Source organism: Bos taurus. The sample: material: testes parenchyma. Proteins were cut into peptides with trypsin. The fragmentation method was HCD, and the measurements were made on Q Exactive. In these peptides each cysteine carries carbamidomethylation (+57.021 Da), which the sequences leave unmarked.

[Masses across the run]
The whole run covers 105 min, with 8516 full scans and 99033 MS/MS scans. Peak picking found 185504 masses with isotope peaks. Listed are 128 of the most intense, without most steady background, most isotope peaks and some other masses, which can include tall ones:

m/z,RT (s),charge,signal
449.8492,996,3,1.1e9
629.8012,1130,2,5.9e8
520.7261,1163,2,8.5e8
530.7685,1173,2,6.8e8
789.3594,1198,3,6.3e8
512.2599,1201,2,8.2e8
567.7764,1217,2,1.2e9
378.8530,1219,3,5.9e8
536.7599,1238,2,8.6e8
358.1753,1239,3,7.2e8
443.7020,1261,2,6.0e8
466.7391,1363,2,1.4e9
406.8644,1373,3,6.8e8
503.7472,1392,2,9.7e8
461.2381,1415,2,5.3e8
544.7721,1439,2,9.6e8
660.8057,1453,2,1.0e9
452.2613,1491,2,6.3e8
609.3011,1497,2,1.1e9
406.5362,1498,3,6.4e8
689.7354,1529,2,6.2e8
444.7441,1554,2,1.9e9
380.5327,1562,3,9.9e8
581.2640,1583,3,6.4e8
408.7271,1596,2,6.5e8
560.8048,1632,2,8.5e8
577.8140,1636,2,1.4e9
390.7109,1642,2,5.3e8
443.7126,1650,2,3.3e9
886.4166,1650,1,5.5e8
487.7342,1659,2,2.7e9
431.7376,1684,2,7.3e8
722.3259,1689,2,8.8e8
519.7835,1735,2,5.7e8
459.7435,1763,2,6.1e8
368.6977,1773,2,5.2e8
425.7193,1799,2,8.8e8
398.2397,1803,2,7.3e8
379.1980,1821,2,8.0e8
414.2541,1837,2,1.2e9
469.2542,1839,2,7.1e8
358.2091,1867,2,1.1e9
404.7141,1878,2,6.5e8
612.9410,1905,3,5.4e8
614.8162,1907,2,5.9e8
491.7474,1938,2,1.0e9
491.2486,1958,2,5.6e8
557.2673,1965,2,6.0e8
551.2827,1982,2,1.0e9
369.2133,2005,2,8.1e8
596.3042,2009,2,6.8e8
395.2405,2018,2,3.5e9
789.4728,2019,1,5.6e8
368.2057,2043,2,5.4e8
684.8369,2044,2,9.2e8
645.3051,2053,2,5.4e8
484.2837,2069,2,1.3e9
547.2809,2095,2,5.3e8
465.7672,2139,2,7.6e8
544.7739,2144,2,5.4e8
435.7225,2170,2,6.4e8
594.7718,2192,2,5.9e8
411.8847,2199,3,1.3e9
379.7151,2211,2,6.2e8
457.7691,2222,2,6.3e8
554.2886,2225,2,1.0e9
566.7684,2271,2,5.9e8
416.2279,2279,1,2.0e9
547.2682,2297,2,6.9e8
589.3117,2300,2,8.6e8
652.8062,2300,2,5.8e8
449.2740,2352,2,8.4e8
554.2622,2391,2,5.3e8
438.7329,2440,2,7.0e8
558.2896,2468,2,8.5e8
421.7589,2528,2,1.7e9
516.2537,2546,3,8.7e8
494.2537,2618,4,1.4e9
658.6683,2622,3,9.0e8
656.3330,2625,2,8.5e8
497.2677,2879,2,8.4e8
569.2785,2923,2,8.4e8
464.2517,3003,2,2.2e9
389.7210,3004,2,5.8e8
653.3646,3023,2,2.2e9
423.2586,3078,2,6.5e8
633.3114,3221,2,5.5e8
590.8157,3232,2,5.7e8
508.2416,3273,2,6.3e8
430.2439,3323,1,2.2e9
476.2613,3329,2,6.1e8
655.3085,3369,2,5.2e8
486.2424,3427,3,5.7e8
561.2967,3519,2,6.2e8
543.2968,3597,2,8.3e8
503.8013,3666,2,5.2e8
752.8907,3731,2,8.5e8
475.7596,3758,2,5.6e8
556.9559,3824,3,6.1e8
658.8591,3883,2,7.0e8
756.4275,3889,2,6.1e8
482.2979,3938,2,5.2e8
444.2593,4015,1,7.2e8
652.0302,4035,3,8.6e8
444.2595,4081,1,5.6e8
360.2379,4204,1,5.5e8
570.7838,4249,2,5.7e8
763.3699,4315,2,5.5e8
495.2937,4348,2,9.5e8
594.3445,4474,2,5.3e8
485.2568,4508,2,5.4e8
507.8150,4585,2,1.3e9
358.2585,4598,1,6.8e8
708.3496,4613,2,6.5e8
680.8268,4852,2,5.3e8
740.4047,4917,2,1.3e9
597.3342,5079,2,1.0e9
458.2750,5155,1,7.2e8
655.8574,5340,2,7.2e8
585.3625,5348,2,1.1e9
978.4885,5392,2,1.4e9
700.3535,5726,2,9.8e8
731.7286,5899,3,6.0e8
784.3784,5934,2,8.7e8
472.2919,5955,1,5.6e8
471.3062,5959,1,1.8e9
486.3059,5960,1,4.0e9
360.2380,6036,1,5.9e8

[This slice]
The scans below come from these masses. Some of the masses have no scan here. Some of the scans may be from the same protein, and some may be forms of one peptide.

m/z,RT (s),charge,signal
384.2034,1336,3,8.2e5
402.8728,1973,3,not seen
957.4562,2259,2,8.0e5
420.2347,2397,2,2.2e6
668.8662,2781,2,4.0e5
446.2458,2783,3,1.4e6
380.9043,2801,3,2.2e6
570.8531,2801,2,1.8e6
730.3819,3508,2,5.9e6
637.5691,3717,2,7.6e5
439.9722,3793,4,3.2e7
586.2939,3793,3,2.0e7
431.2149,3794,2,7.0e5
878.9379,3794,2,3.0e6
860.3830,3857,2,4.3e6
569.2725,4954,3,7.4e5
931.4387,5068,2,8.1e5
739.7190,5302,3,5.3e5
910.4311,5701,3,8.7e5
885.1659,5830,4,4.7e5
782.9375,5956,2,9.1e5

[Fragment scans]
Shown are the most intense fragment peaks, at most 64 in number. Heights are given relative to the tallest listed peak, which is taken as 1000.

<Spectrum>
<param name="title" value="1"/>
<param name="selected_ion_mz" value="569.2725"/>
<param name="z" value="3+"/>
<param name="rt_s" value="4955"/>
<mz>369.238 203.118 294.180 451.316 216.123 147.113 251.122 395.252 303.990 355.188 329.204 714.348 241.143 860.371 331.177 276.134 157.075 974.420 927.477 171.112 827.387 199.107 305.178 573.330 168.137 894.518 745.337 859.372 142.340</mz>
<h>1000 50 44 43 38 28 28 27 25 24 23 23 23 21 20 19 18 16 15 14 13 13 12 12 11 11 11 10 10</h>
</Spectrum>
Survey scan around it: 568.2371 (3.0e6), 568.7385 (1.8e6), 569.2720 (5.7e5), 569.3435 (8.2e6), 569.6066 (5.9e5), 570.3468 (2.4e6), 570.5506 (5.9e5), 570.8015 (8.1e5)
Peptide call: FMDSAQVAHWLDGTK
Confidence: fairly high
Protein: Band 4.1-like protein 5 (EPB41L5, Q58CU2)
Fragment matches:
ion	m/z
y_1	147.113
y_3	305.178
y_8	927.477
y_13(2+)	714.348
a_2	251.122

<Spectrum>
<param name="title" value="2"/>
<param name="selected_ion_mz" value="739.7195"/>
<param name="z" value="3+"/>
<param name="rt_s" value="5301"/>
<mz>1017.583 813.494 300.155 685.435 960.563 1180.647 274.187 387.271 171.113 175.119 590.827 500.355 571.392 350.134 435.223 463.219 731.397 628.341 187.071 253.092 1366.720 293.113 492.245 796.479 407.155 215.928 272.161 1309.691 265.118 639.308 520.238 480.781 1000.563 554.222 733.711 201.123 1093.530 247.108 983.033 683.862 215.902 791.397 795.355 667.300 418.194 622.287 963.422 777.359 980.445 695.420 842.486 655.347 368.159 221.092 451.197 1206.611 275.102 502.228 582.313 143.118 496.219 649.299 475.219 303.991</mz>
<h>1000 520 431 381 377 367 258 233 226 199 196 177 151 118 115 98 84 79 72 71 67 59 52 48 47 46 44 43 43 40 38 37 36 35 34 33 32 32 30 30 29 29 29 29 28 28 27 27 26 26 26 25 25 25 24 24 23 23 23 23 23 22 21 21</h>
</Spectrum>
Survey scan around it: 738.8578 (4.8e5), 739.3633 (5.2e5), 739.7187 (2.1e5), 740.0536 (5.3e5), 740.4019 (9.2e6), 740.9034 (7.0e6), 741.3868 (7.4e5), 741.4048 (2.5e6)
Peptide call: DHSSLLQGTLADHFGVLPGPR
Confidence: low
Protein: Regulation of nuclear pre-mRNA domain-containing protein 2 (RPRD2, E1BK49), if the peptide is right
Fragment matches:
ion	m/z
y_1	175.119
y_7	695.420
y_8	842.486
y_19(2+)	983.033
b_2	253.092
prec-H2O(3+)	733.711
Likely interfering peptide: LGEYGFQNALIVR (2+, m/z 740.40): b_2 171.113, y_2 274.187, b_3 300.155, y_3 387.271, b_4 463.219, y_4 500.355, b_5 520.238, y_5 571.392, y_6 685.435, y_7 813.494, y_8 960.563, b_9 980.445, y_9 1017.583, b_10 1093.530, y_10 1180.647, b_11 1206.611, y_11 1309.691

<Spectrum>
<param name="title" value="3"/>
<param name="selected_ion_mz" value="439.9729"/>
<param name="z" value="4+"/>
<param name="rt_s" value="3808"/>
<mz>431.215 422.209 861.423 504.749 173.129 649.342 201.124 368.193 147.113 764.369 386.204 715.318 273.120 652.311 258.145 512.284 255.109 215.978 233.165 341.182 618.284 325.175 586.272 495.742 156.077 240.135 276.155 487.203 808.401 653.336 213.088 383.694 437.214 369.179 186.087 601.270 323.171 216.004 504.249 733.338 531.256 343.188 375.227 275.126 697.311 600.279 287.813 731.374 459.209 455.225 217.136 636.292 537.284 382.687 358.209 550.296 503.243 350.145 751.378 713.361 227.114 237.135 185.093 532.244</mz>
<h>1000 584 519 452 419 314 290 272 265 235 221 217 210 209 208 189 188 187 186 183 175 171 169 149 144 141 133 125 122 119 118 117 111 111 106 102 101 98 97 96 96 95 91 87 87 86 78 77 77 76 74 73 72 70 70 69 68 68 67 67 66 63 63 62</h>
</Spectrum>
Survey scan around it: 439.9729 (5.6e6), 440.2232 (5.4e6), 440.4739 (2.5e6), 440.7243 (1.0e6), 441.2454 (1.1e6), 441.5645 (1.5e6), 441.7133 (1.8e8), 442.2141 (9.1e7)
Peptide call: QGSLYSLFPDHHVEK
Confidence: high
Protein: Regucalcin (RGN, Q9TTJ5)
Fragment matches:
ion	m/z
y_1	147.113
y_2	276.155
y_3	375.227
y_4	512.284
y_5	649.342
y_5(2+)	325.175
y_6	764.369
y_6(2+)	382.687
y_7	861.423
y_7(2+)	431.215
y_7(3+)	287.813
y_8(2+)	504.749
b_2	186.087
b_3	273.120
b_4	386.204
y_2-H2O	258.145
y_7-H2O(2+)	422.209
y_8-H2O(2+)	495.742
b_3-H2O	255.109
b_4-H2O	368.193
b_4-NH3	369.179
b_5-H2O	531.256
b_5-NH3	532.244
b_6-H2O	618.284
b_7-H2O	731.374
a_4	358.209
int SL-CO	173.129
int PD-CO	185.093
int SL	201.124
int PD	213.088
int HV	237.135
int HH	275.126
int PDH	350.145
int PDHH	487.203
int PDHHV	586.272
int PDHHVE	715.318

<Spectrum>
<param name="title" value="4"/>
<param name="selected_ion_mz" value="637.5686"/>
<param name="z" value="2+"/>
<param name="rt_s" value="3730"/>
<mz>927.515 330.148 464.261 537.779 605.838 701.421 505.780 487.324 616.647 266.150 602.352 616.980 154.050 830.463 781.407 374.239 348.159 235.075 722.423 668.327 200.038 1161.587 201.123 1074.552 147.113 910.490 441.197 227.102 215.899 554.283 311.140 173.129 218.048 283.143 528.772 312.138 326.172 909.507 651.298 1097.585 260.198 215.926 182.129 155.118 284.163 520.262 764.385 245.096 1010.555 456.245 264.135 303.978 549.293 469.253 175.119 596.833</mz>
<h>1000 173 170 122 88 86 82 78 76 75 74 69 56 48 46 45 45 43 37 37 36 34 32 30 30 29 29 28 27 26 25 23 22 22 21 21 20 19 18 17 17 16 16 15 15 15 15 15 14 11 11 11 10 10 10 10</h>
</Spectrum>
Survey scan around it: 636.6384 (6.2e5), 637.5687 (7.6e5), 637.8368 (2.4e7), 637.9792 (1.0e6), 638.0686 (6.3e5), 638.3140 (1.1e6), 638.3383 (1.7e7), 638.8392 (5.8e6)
Peptide call: unidentified

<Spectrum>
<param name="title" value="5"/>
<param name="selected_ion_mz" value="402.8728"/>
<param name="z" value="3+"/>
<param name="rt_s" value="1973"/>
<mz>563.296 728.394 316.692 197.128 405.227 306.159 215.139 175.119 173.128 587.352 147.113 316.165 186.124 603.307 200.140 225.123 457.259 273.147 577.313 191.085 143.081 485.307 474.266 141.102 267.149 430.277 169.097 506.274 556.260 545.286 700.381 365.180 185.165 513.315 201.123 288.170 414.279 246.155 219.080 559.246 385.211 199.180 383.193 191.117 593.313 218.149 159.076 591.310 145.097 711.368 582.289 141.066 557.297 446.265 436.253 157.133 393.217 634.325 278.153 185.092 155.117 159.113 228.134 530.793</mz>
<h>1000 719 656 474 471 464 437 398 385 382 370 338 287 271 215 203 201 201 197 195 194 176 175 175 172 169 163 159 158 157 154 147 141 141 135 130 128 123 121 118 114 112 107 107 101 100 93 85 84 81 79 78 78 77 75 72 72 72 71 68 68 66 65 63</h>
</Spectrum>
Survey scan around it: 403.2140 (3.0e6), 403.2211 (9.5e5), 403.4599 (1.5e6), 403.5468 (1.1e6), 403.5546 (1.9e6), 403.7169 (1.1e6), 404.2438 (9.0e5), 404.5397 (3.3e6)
Peptide call: KGDLSAEEVMK
Confidence: fairly high
Protein: Uncharacterized protein KIAA1143 homolog (Q3MHJ0)
Fragment matches:
ion	m/z
y_1	147.113
y_2	278.153
y_4	506.274
b_2	186.124
b_2-NH3	169.097

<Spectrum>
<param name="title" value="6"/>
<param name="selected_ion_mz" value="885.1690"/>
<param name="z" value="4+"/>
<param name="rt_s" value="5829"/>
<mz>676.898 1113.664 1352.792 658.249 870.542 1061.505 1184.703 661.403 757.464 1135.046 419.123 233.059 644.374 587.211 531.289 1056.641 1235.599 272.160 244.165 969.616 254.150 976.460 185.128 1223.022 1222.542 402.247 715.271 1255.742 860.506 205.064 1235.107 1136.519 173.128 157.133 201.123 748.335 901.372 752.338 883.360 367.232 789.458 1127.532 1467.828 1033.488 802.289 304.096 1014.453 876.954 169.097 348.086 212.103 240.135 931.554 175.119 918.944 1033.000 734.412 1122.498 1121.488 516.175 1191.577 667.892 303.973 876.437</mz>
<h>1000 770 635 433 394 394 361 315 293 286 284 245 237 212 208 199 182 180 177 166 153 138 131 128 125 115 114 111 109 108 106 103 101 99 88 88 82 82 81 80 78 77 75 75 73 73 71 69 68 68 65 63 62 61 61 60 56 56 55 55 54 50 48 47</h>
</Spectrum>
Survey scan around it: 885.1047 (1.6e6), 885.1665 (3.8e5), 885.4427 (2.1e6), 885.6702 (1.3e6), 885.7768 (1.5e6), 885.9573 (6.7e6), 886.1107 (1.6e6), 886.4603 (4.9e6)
Peptide call: VTMDDFLTAHHEMGHIQYDMAYAAQPYLLR
Confidence: fairly high
Protein: Angiotensin-converting enzyme 2 (ACE2, Q58DD0)
Fragment matches:
ion	m/z
y_1	175.119
y_5	661.403
y_6	789.458
y_7	860.506
y_8	931.554
b_2	201.123
b_19(2+)	1121.488
b_21(2+)	1222.542
y_5-NH3	644.374
b_9-H2O	976.460
a_2	173.128

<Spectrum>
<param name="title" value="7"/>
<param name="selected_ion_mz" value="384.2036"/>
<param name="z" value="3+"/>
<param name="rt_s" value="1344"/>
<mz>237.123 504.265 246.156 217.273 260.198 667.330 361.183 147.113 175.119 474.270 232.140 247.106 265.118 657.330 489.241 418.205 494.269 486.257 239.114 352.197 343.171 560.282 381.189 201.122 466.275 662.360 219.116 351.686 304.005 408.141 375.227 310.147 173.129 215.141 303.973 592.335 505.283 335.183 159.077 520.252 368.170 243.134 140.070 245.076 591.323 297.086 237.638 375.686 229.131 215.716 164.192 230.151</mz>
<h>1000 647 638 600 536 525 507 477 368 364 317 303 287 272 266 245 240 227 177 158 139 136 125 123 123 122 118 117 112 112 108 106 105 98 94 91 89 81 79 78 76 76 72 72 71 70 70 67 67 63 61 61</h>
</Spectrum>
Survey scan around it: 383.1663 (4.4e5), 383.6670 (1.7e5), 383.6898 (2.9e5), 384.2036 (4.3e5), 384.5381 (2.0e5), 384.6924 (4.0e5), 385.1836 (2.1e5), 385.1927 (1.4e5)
Peptide call: AATHIPAAGDAR
Confidence: high
Protein: Band 4.1-like protein 5 (EPB41L5, Q58CU2)
Fragment matches:
ion	m/z
y_1	175.119
y_2	246.156
y_3	361.183
y_4	418.205
y_5	489.241
y_6	560.282
y_7	657.330
b_4	381.189
b_5	494.269
b_6	591.323
b_7	662.360
y_2-NH3	229.131
y_3-H2O	343.171
a_5	466.275
int THI	352.197

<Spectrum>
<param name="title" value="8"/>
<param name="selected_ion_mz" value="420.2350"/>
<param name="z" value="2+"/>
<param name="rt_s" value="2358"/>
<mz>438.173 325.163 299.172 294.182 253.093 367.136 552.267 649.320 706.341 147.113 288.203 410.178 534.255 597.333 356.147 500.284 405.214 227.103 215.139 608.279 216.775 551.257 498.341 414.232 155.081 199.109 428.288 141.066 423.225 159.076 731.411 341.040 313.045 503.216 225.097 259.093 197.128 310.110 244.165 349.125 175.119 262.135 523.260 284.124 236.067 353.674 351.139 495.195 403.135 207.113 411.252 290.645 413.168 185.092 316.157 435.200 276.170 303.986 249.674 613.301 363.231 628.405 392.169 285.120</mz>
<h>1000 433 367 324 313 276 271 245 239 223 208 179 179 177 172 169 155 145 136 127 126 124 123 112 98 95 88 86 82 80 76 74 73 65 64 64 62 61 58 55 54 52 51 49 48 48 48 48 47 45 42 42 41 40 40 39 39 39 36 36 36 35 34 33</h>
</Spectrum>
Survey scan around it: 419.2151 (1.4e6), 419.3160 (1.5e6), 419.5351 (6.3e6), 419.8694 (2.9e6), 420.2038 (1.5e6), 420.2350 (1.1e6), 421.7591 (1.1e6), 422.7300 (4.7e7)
Peptide call: ELPPDLR
Confidence: fairly high
Protein: Small glutamine-rich tetratricopeptide repeat-containing protein alpha (SGTA, Q32LM2)
Fragment matches:
ion	m/z
y_1	175.119
y_2	288.203
y_4	500.284
y_5	597.333
y_5(2+)	299.172
b_5	552.267
b_5-H2O	534.255
a_2	215.139
Likely interfering peptide: DHGGALGPEEFK (3+, m/z 419.53): y_1 147.113, b_2 253.093, y_2 294.182, b_4 367.136, y_3 423.225, b_5 438.173, b_6 551.257, b_7 608.279, y_5 649.320, y_6 706.341

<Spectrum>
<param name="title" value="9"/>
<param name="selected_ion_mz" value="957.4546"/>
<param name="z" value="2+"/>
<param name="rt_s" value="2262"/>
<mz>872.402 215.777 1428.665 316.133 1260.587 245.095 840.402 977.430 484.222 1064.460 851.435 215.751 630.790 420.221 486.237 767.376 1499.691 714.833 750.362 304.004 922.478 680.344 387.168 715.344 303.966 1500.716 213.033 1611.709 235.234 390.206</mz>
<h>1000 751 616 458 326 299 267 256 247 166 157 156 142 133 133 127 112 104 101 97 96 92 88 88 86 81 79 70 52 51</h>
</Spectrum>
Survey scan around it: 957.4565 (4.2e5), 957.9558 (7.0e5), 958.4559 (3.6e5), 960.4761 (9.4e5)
Peptide call: AVPM(ox)APAPVSPGSSNDSSAR
Confidence: fairly high
Protein: Microtubule-associated protein 1S (MAP1S, A6QQ70)
Fragment matches:
ion	m/z
y_4	420.221
y_10	977.430
y_11	1064.460
y_13	1260.587
y_13(2+)	630.790
y_15	1428.665
y_15(2+)	714.833
y_16	1499.691
y_16(2+)	750.362
y_18(2+)	872.402
b_5	486.237
y_18-CH4SO(2+)	840.402
int PM(ox)	245.095
int PM(ox)A	316.133
int M(ox)APA	387.168
int PM(ox)APA	484.222

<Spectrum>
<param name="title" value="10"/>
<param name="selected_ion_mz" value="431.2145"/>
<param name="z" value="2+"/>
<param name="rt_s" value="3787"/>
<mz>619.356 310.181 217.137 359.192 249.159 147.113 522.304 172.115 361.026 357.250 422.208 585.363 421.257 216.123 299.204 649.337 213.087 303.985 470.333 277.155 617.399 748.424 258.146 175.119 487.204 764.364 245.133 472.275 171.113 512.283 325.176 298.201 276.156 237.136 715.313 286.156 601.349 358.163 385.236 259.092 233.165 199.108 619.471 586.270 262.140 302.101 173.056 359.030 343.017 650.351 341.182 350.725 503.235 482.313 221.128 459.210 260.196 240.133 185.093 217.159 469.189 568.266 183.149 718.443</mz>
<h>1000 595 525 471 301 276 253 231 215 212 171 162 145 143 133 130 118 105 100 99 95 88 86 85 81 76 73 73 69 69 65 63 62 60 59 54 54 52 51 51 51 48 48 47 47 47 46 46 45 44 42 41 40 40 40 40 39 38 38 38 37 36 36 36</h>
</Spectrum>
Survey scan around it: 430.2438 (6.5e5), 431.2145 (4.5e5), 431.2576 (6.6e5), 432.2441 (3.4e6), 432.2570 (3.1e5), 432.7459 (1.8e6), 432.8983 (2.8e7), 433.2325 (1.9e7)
Compared with scan 3, this peptide measures about 895.45 Da lighter. The two peak together, so the shorter may have broken off the longer in the ion source. Recurring here: scan 3's y_1, y_2, y_4, y_5, y_5(2+) and y_6.
Peptide call: PDHHVEK
Confidence: high
Protein: Regucalcin (RGN, Q9TTJ5)
Fragment matches:
ion	m/z
y_1	147.113
y_2	276.156
y_4	512.283
y_5	649.337
y_5(2+)	325.176
y_6	764.364
b_2	213.087
b_4	487.204
b_5	586.270
b_6	715.313
b_6(2+)	358.163
y_2-H2O	258.146
b_4-H2O	469.189
b_5-H2O	568.266
a_2	185.093
a_4	459.210
prec-H2O(2+)	422.208

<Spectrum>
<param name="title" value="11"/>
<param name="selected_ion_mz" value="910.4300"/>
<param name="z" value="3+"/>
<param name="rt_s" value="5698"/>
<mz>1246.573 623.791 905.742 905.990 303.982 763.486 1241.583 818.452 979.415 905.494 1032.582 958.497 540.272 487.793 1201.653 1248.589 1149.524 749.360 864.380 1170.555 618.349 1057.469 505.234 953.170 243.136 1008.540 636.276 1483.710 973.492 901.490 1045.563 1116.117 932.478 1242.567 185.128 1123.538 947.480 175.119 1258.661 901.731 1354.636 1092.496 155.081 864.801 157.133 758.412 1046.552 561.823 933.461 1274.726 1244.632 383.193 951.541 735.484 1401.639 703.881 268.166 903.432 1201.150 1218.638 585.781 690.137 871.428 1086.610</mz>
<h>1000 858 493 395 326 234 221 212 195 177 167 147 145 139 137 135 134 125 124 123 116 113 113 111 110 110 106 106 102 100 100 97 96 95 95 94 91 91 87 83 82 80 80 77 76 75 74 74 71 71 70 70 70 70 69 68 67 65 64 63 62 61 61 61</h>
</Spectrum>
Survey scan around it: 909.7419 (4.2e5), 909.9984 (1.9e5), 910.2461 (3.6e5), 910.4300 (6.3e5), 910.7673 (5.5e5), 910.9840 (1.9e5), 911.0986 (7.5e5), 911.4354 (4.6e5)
Peptide call: VLDPNTQECLALEPGLDDIMENSR
Confidence: high
Protein: Angiotensin-converting enzyme 2 (ACE2, Q58DD0)
Fragment matches:
ion	m/z
y_1	175.119
y_4	505.234
y_5	636.276
y_6	749.360
y_7	864.380
y_8	979.415
y_9	1092.496
y_10	1149.524
y_11	1246.573
y_11(2+)	623.791
b_9	1057.469
b_10	1170.555
b_11	1241.583
b_13	1483.710
int PGL	268.166
int PGLD	383.193

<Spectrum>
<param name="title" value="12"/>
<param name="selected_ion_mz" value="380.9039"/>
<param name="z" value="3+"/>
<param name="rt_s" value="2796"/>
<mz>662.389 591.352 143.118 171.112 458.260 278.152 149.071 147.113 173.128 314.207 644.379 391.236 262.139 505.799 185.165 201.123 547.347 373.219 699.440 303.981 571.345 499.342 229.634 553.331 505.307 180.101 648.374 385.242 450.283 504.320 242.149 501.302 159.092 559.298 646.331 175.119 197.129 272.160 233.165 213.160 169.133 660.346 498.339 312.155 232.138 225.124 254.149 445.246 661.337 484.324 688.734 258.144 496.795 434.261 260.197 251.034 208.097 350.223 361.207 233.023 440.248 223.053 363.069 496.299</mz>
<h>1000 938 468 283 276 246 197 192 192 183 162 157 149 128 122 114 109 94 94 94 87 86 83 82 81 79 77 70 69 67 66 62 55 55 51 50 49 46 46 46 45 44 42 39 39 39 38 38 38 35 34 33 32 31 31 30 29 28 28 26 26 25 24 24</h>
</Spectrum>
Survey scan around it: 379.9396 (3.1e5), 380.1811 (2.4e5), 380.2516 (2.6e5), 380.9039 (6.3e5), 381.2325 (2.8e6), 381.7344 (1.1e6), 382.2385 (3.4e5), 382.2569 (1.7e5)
Peptide call: LQTVKLPVDK
Confidence: high
Protein: Regucalcin (RGN, Q9TTJ5)
Fragment matches:
ion	m/z
y_1	147.113
y_2	262.139
y_3	361.207
y_4	458.260
y_4(2+)	229.634
y_5	571.345
y_6	699.440
y_6(2+)	350.223
y_8(2+)	450.283
b_2	242.149
y_4-H2O	440.248
y_9-H2O(2+)	505.307
y_9-NH3(2+)	505.799
b_2-NH3	225.124
b_5-NH3	553.331

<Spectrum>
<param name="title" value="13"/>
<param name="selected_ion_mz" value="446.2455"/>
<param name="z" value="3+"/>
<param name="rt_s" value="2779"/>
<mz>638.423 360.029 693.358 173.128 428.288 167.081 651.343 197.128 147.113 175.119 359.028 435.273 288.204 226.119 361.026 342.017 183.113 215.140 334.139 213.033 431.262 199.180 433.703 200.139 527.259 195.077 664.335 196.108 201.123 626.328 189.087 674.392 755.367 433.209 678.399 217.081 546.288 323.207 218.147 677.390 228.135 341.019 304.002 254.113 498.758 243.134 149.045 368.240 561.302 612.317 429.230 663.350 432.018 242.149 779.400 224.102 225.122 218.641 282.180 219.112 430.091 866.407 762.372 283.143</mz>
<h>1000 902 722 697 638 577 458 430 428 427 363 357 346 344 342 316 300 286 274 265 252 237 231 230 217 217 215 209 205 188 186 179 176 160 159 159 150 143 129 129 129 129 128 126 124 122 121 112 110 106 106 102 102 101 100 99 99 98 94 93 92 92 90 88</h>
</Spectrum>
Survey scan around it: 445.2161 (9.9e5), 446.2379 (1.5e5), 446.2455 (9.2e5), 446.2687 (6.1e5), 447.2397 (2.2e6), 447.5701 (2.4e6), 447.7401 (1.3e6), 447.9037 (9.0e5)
Peptide call: QVLLQEVENHK
Confidence: fairly high
Protein: BCL2 interacting protein 1 (BNIP1, A0ABI0NZA1)
Fragment matches:
ion	m/z
y_1	147.113
y_4	527.259
y_5	626.328
y_6	755.367
y_8(2+)	498.758
b_2	228.135
y_7-NH3	866.407
y_7-H2O(2+)	433.209
y_7-NH3(2+)	433.703
y_9-H2O(2+)	546.288
b_3-H2O	323.207
a_2	200.139

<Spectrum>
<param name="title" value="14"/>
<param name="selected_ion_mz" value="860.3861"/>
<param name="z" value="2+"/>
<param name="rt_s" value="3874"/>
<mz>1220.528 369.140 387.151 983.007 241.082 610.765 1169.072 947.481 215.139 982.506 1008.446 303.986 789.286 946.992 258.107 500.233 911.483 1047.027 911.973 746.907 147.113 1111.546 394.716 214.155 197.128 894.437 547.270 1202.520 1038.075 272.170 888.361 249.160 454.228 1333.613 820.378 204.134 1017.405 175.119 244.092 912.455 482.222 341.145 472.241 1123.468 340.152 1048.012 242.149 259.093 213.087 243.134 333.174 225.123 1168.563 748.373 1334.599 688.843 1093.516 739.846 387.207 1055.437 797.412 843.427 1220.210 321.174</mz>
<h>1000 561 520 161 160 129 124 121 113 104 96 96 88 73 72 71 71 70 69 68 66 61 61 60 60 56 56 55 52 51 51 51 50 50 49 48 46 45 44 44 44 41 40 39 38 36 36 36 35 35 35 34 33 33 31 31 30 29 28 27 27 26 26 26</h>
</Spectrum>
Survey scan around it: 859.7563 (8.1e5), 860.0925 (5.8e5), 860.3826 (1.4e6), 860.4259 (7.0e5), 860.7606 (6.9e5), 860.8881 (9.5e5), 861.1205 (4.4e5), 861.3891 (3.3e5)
Peptide call: EEQIPDGMCIDVEGK
Confidence: high
Protein: Regucalcin (RGN, Q9TTJ5)
Fragment matches:
ion	m/z
y_1	147.113
y_2	204.134
y_3	333.174
y_5	547.270
y_7	820.378
y_9	1008.446
y_10	1123.468
y_11	1220.528
y_11(2+)	610.765
y_12	1333.613
b_2	259.093
b_3	387.151
b_4	500.233
y_11-H2O	1202.520
b_2-H2O	241.082
b_3-H2O	369.140
b_4-H2O	482.222
a_4	472.241
int PD	213.087
int QI-CO	214.155
int QI	242.149
int EQ	258.107
int QIPD	454.228

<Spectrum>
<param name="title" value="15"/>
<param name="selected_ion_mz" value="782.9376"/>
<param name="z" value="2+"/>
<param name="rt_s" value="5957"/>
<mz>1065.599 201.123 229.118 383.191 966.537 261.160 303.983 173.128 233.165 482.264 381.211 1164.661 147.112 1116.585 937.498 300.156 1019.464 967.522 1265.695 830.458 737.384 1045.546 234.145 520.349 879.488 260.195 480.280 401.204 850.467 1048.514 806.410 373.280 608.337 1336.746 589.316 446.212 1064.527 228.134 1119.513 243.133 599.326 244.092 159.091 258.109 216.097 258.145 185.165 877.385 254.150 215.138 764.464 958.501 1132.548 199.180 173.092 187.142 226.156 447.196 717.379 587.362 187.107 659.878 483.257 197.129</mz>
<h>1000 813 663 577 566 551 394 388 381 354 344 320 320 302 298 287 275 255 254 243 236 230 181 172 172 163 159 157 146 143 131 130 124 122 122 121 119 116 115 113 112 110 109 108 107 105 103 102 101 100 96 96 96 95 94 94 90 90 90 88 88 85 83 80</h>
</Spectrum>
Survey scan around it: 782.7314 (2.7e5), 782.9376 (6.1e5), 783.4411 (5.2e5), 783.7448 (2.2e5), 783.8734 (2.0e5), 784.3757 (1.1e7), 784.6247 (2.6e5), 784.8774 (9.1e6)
Peptide call: DLATVVSDMIFLLK
Confidence: high
Protein: Carboxypeptidase (SCPEP1, Q2NKZ9)
Fragment matches:
ion	m/z
y_1	147.112
y_2	260.195
y_3	373.280
y_4	520.349
y_6	764.464
y_7	879.488
y_8	966.537
y_9	1065.599
y_10	1164.661
y_11	1265.695
y_12	1336.746
b_2	229.118
b_3	300.156
b_4	401.204
y_12-H2O(2+)	659.878
b_4-H2O	383.191
b_5-H2O	482.264
a_2	201.123
int AT	173.092
int VS	187.107
int IF-CO	233.165
int IF	261.160

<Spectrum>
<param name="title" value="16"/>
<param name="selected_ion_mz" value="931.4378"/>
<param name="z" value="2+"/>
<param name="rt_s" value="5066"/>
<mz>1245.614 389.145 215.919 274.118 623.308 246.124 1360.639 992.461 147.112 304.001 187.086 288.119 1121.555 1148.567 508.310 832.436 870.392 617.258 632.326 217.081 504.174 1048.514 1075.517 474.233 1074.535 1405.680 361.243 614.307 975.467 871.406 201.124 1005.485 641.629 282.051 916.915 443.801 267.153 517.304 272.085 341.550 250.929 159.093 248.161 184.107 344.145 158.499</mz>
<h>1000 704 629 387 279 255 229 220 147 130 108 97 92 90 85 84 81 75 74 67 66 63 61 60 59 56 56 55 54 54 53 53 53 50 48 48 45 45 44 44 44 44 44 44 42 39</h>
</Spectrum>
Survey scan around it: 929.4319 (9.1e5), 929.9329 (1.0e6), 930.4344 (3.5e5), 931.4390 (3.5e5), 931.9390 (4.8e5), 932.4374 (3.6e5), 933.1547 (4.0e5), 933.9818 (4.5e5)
Peptide call: SWDIDPGVCSLDEQLK
Confidence: high
Protein: Microtubule-associated protein 1S (MAP1S, A6QQ70)
Fragment matches:
ion	m/z
y_1	147.112
y_4	517.304
y_5	632.326
y_7	832.436
y_8	992.461
y_10	1148.567
y_11	1245.614
y_11(2+)	623.308
y_12	1360.639
b_2	274.118
b_3	389.145
b_5	617.258
b_8	870.392
y_5-H2O	614.307
a_2	246.124
int SL	201.124
int DID	344.145
W immonium	159.093

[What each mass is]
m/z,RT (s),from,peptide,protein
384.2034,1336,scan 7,AATHIPAAGDAR,EPB41L5
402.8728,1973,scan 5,KGDLSAEEVMK,Uncharacterized protein KIAA1143 homolog (Q3MHJ0)
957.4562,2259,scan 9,AVPM(ox)APAPVSPGSSNDSSAR,MAP1S
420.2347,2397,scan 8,ELPPDLR,SGTA
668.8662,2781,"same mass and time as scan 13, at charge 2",QVLLQEVENHK,BNIP1
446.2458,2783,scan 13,QVLLQEVENHK,BNIP1
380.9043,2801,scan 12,LQTVKLPVDK,RGN
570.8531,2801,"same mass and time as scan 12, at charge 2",LQTVKLPVDK,RGN
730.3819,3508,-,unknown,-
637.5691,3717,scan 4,unknown,-
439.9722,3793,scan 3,QGSLYSLFPDHHVEK,RGN
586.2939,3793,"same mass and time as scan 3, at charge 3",QGSLYSLFPDHHVEK,RGN
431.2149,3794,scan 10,PDHHVEK,RGN
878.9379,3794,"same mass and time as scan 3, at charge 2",QGSLYSLFPDHHVEK,RGN
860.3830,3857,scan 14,EEQIPDGMCIDVEGK,RGN
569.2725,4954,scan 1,FMDSAQVAHWLDGTK,EPB41L5
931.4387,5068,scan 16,SWDIDPGVCSLDEQLK,MAP1S
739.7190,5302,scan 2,DHSSLLQGTLADHFGVLPGPR (uncertain),"RPRD2, if the peptide is right"
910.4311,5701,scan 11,VLDPNTQECLALEPGLDDIMENSR,ACE2
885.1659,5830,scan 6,VTMDDFLTAHHEMGHIQYDMAYAAQPYLLR,ACE2
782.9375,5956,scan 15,DLATVVSDMIFLLK,SCPEP1

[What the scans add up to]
- Scans 1 and 7: 2 peptides of Band 4.1-like protein 5 (EPB41L5, Q58CU2). These scans cover residues 29-40 and 88-102 of its 502 residues.
- Scans 3, 10, 12 and 14: 4 peptides of Regucalcin (RGN, Q9TTJ5). These scans cover residues 131-145, 199-213 and 235-244 of its 299 residues.
- Scans 6 and 11: 2 peptides of Angiotensin-converting enzyme 2 (ACE2, Q58DD0). These scans cover residues 132-155 and 363-392 of its 804 residues.
- Scans 9 and 16: 2 peptides of Microtubule-associated protein 1S (MAP1S, A6QQ70). These scans cover residues 44-59 and 756-775 of its 1066 residues.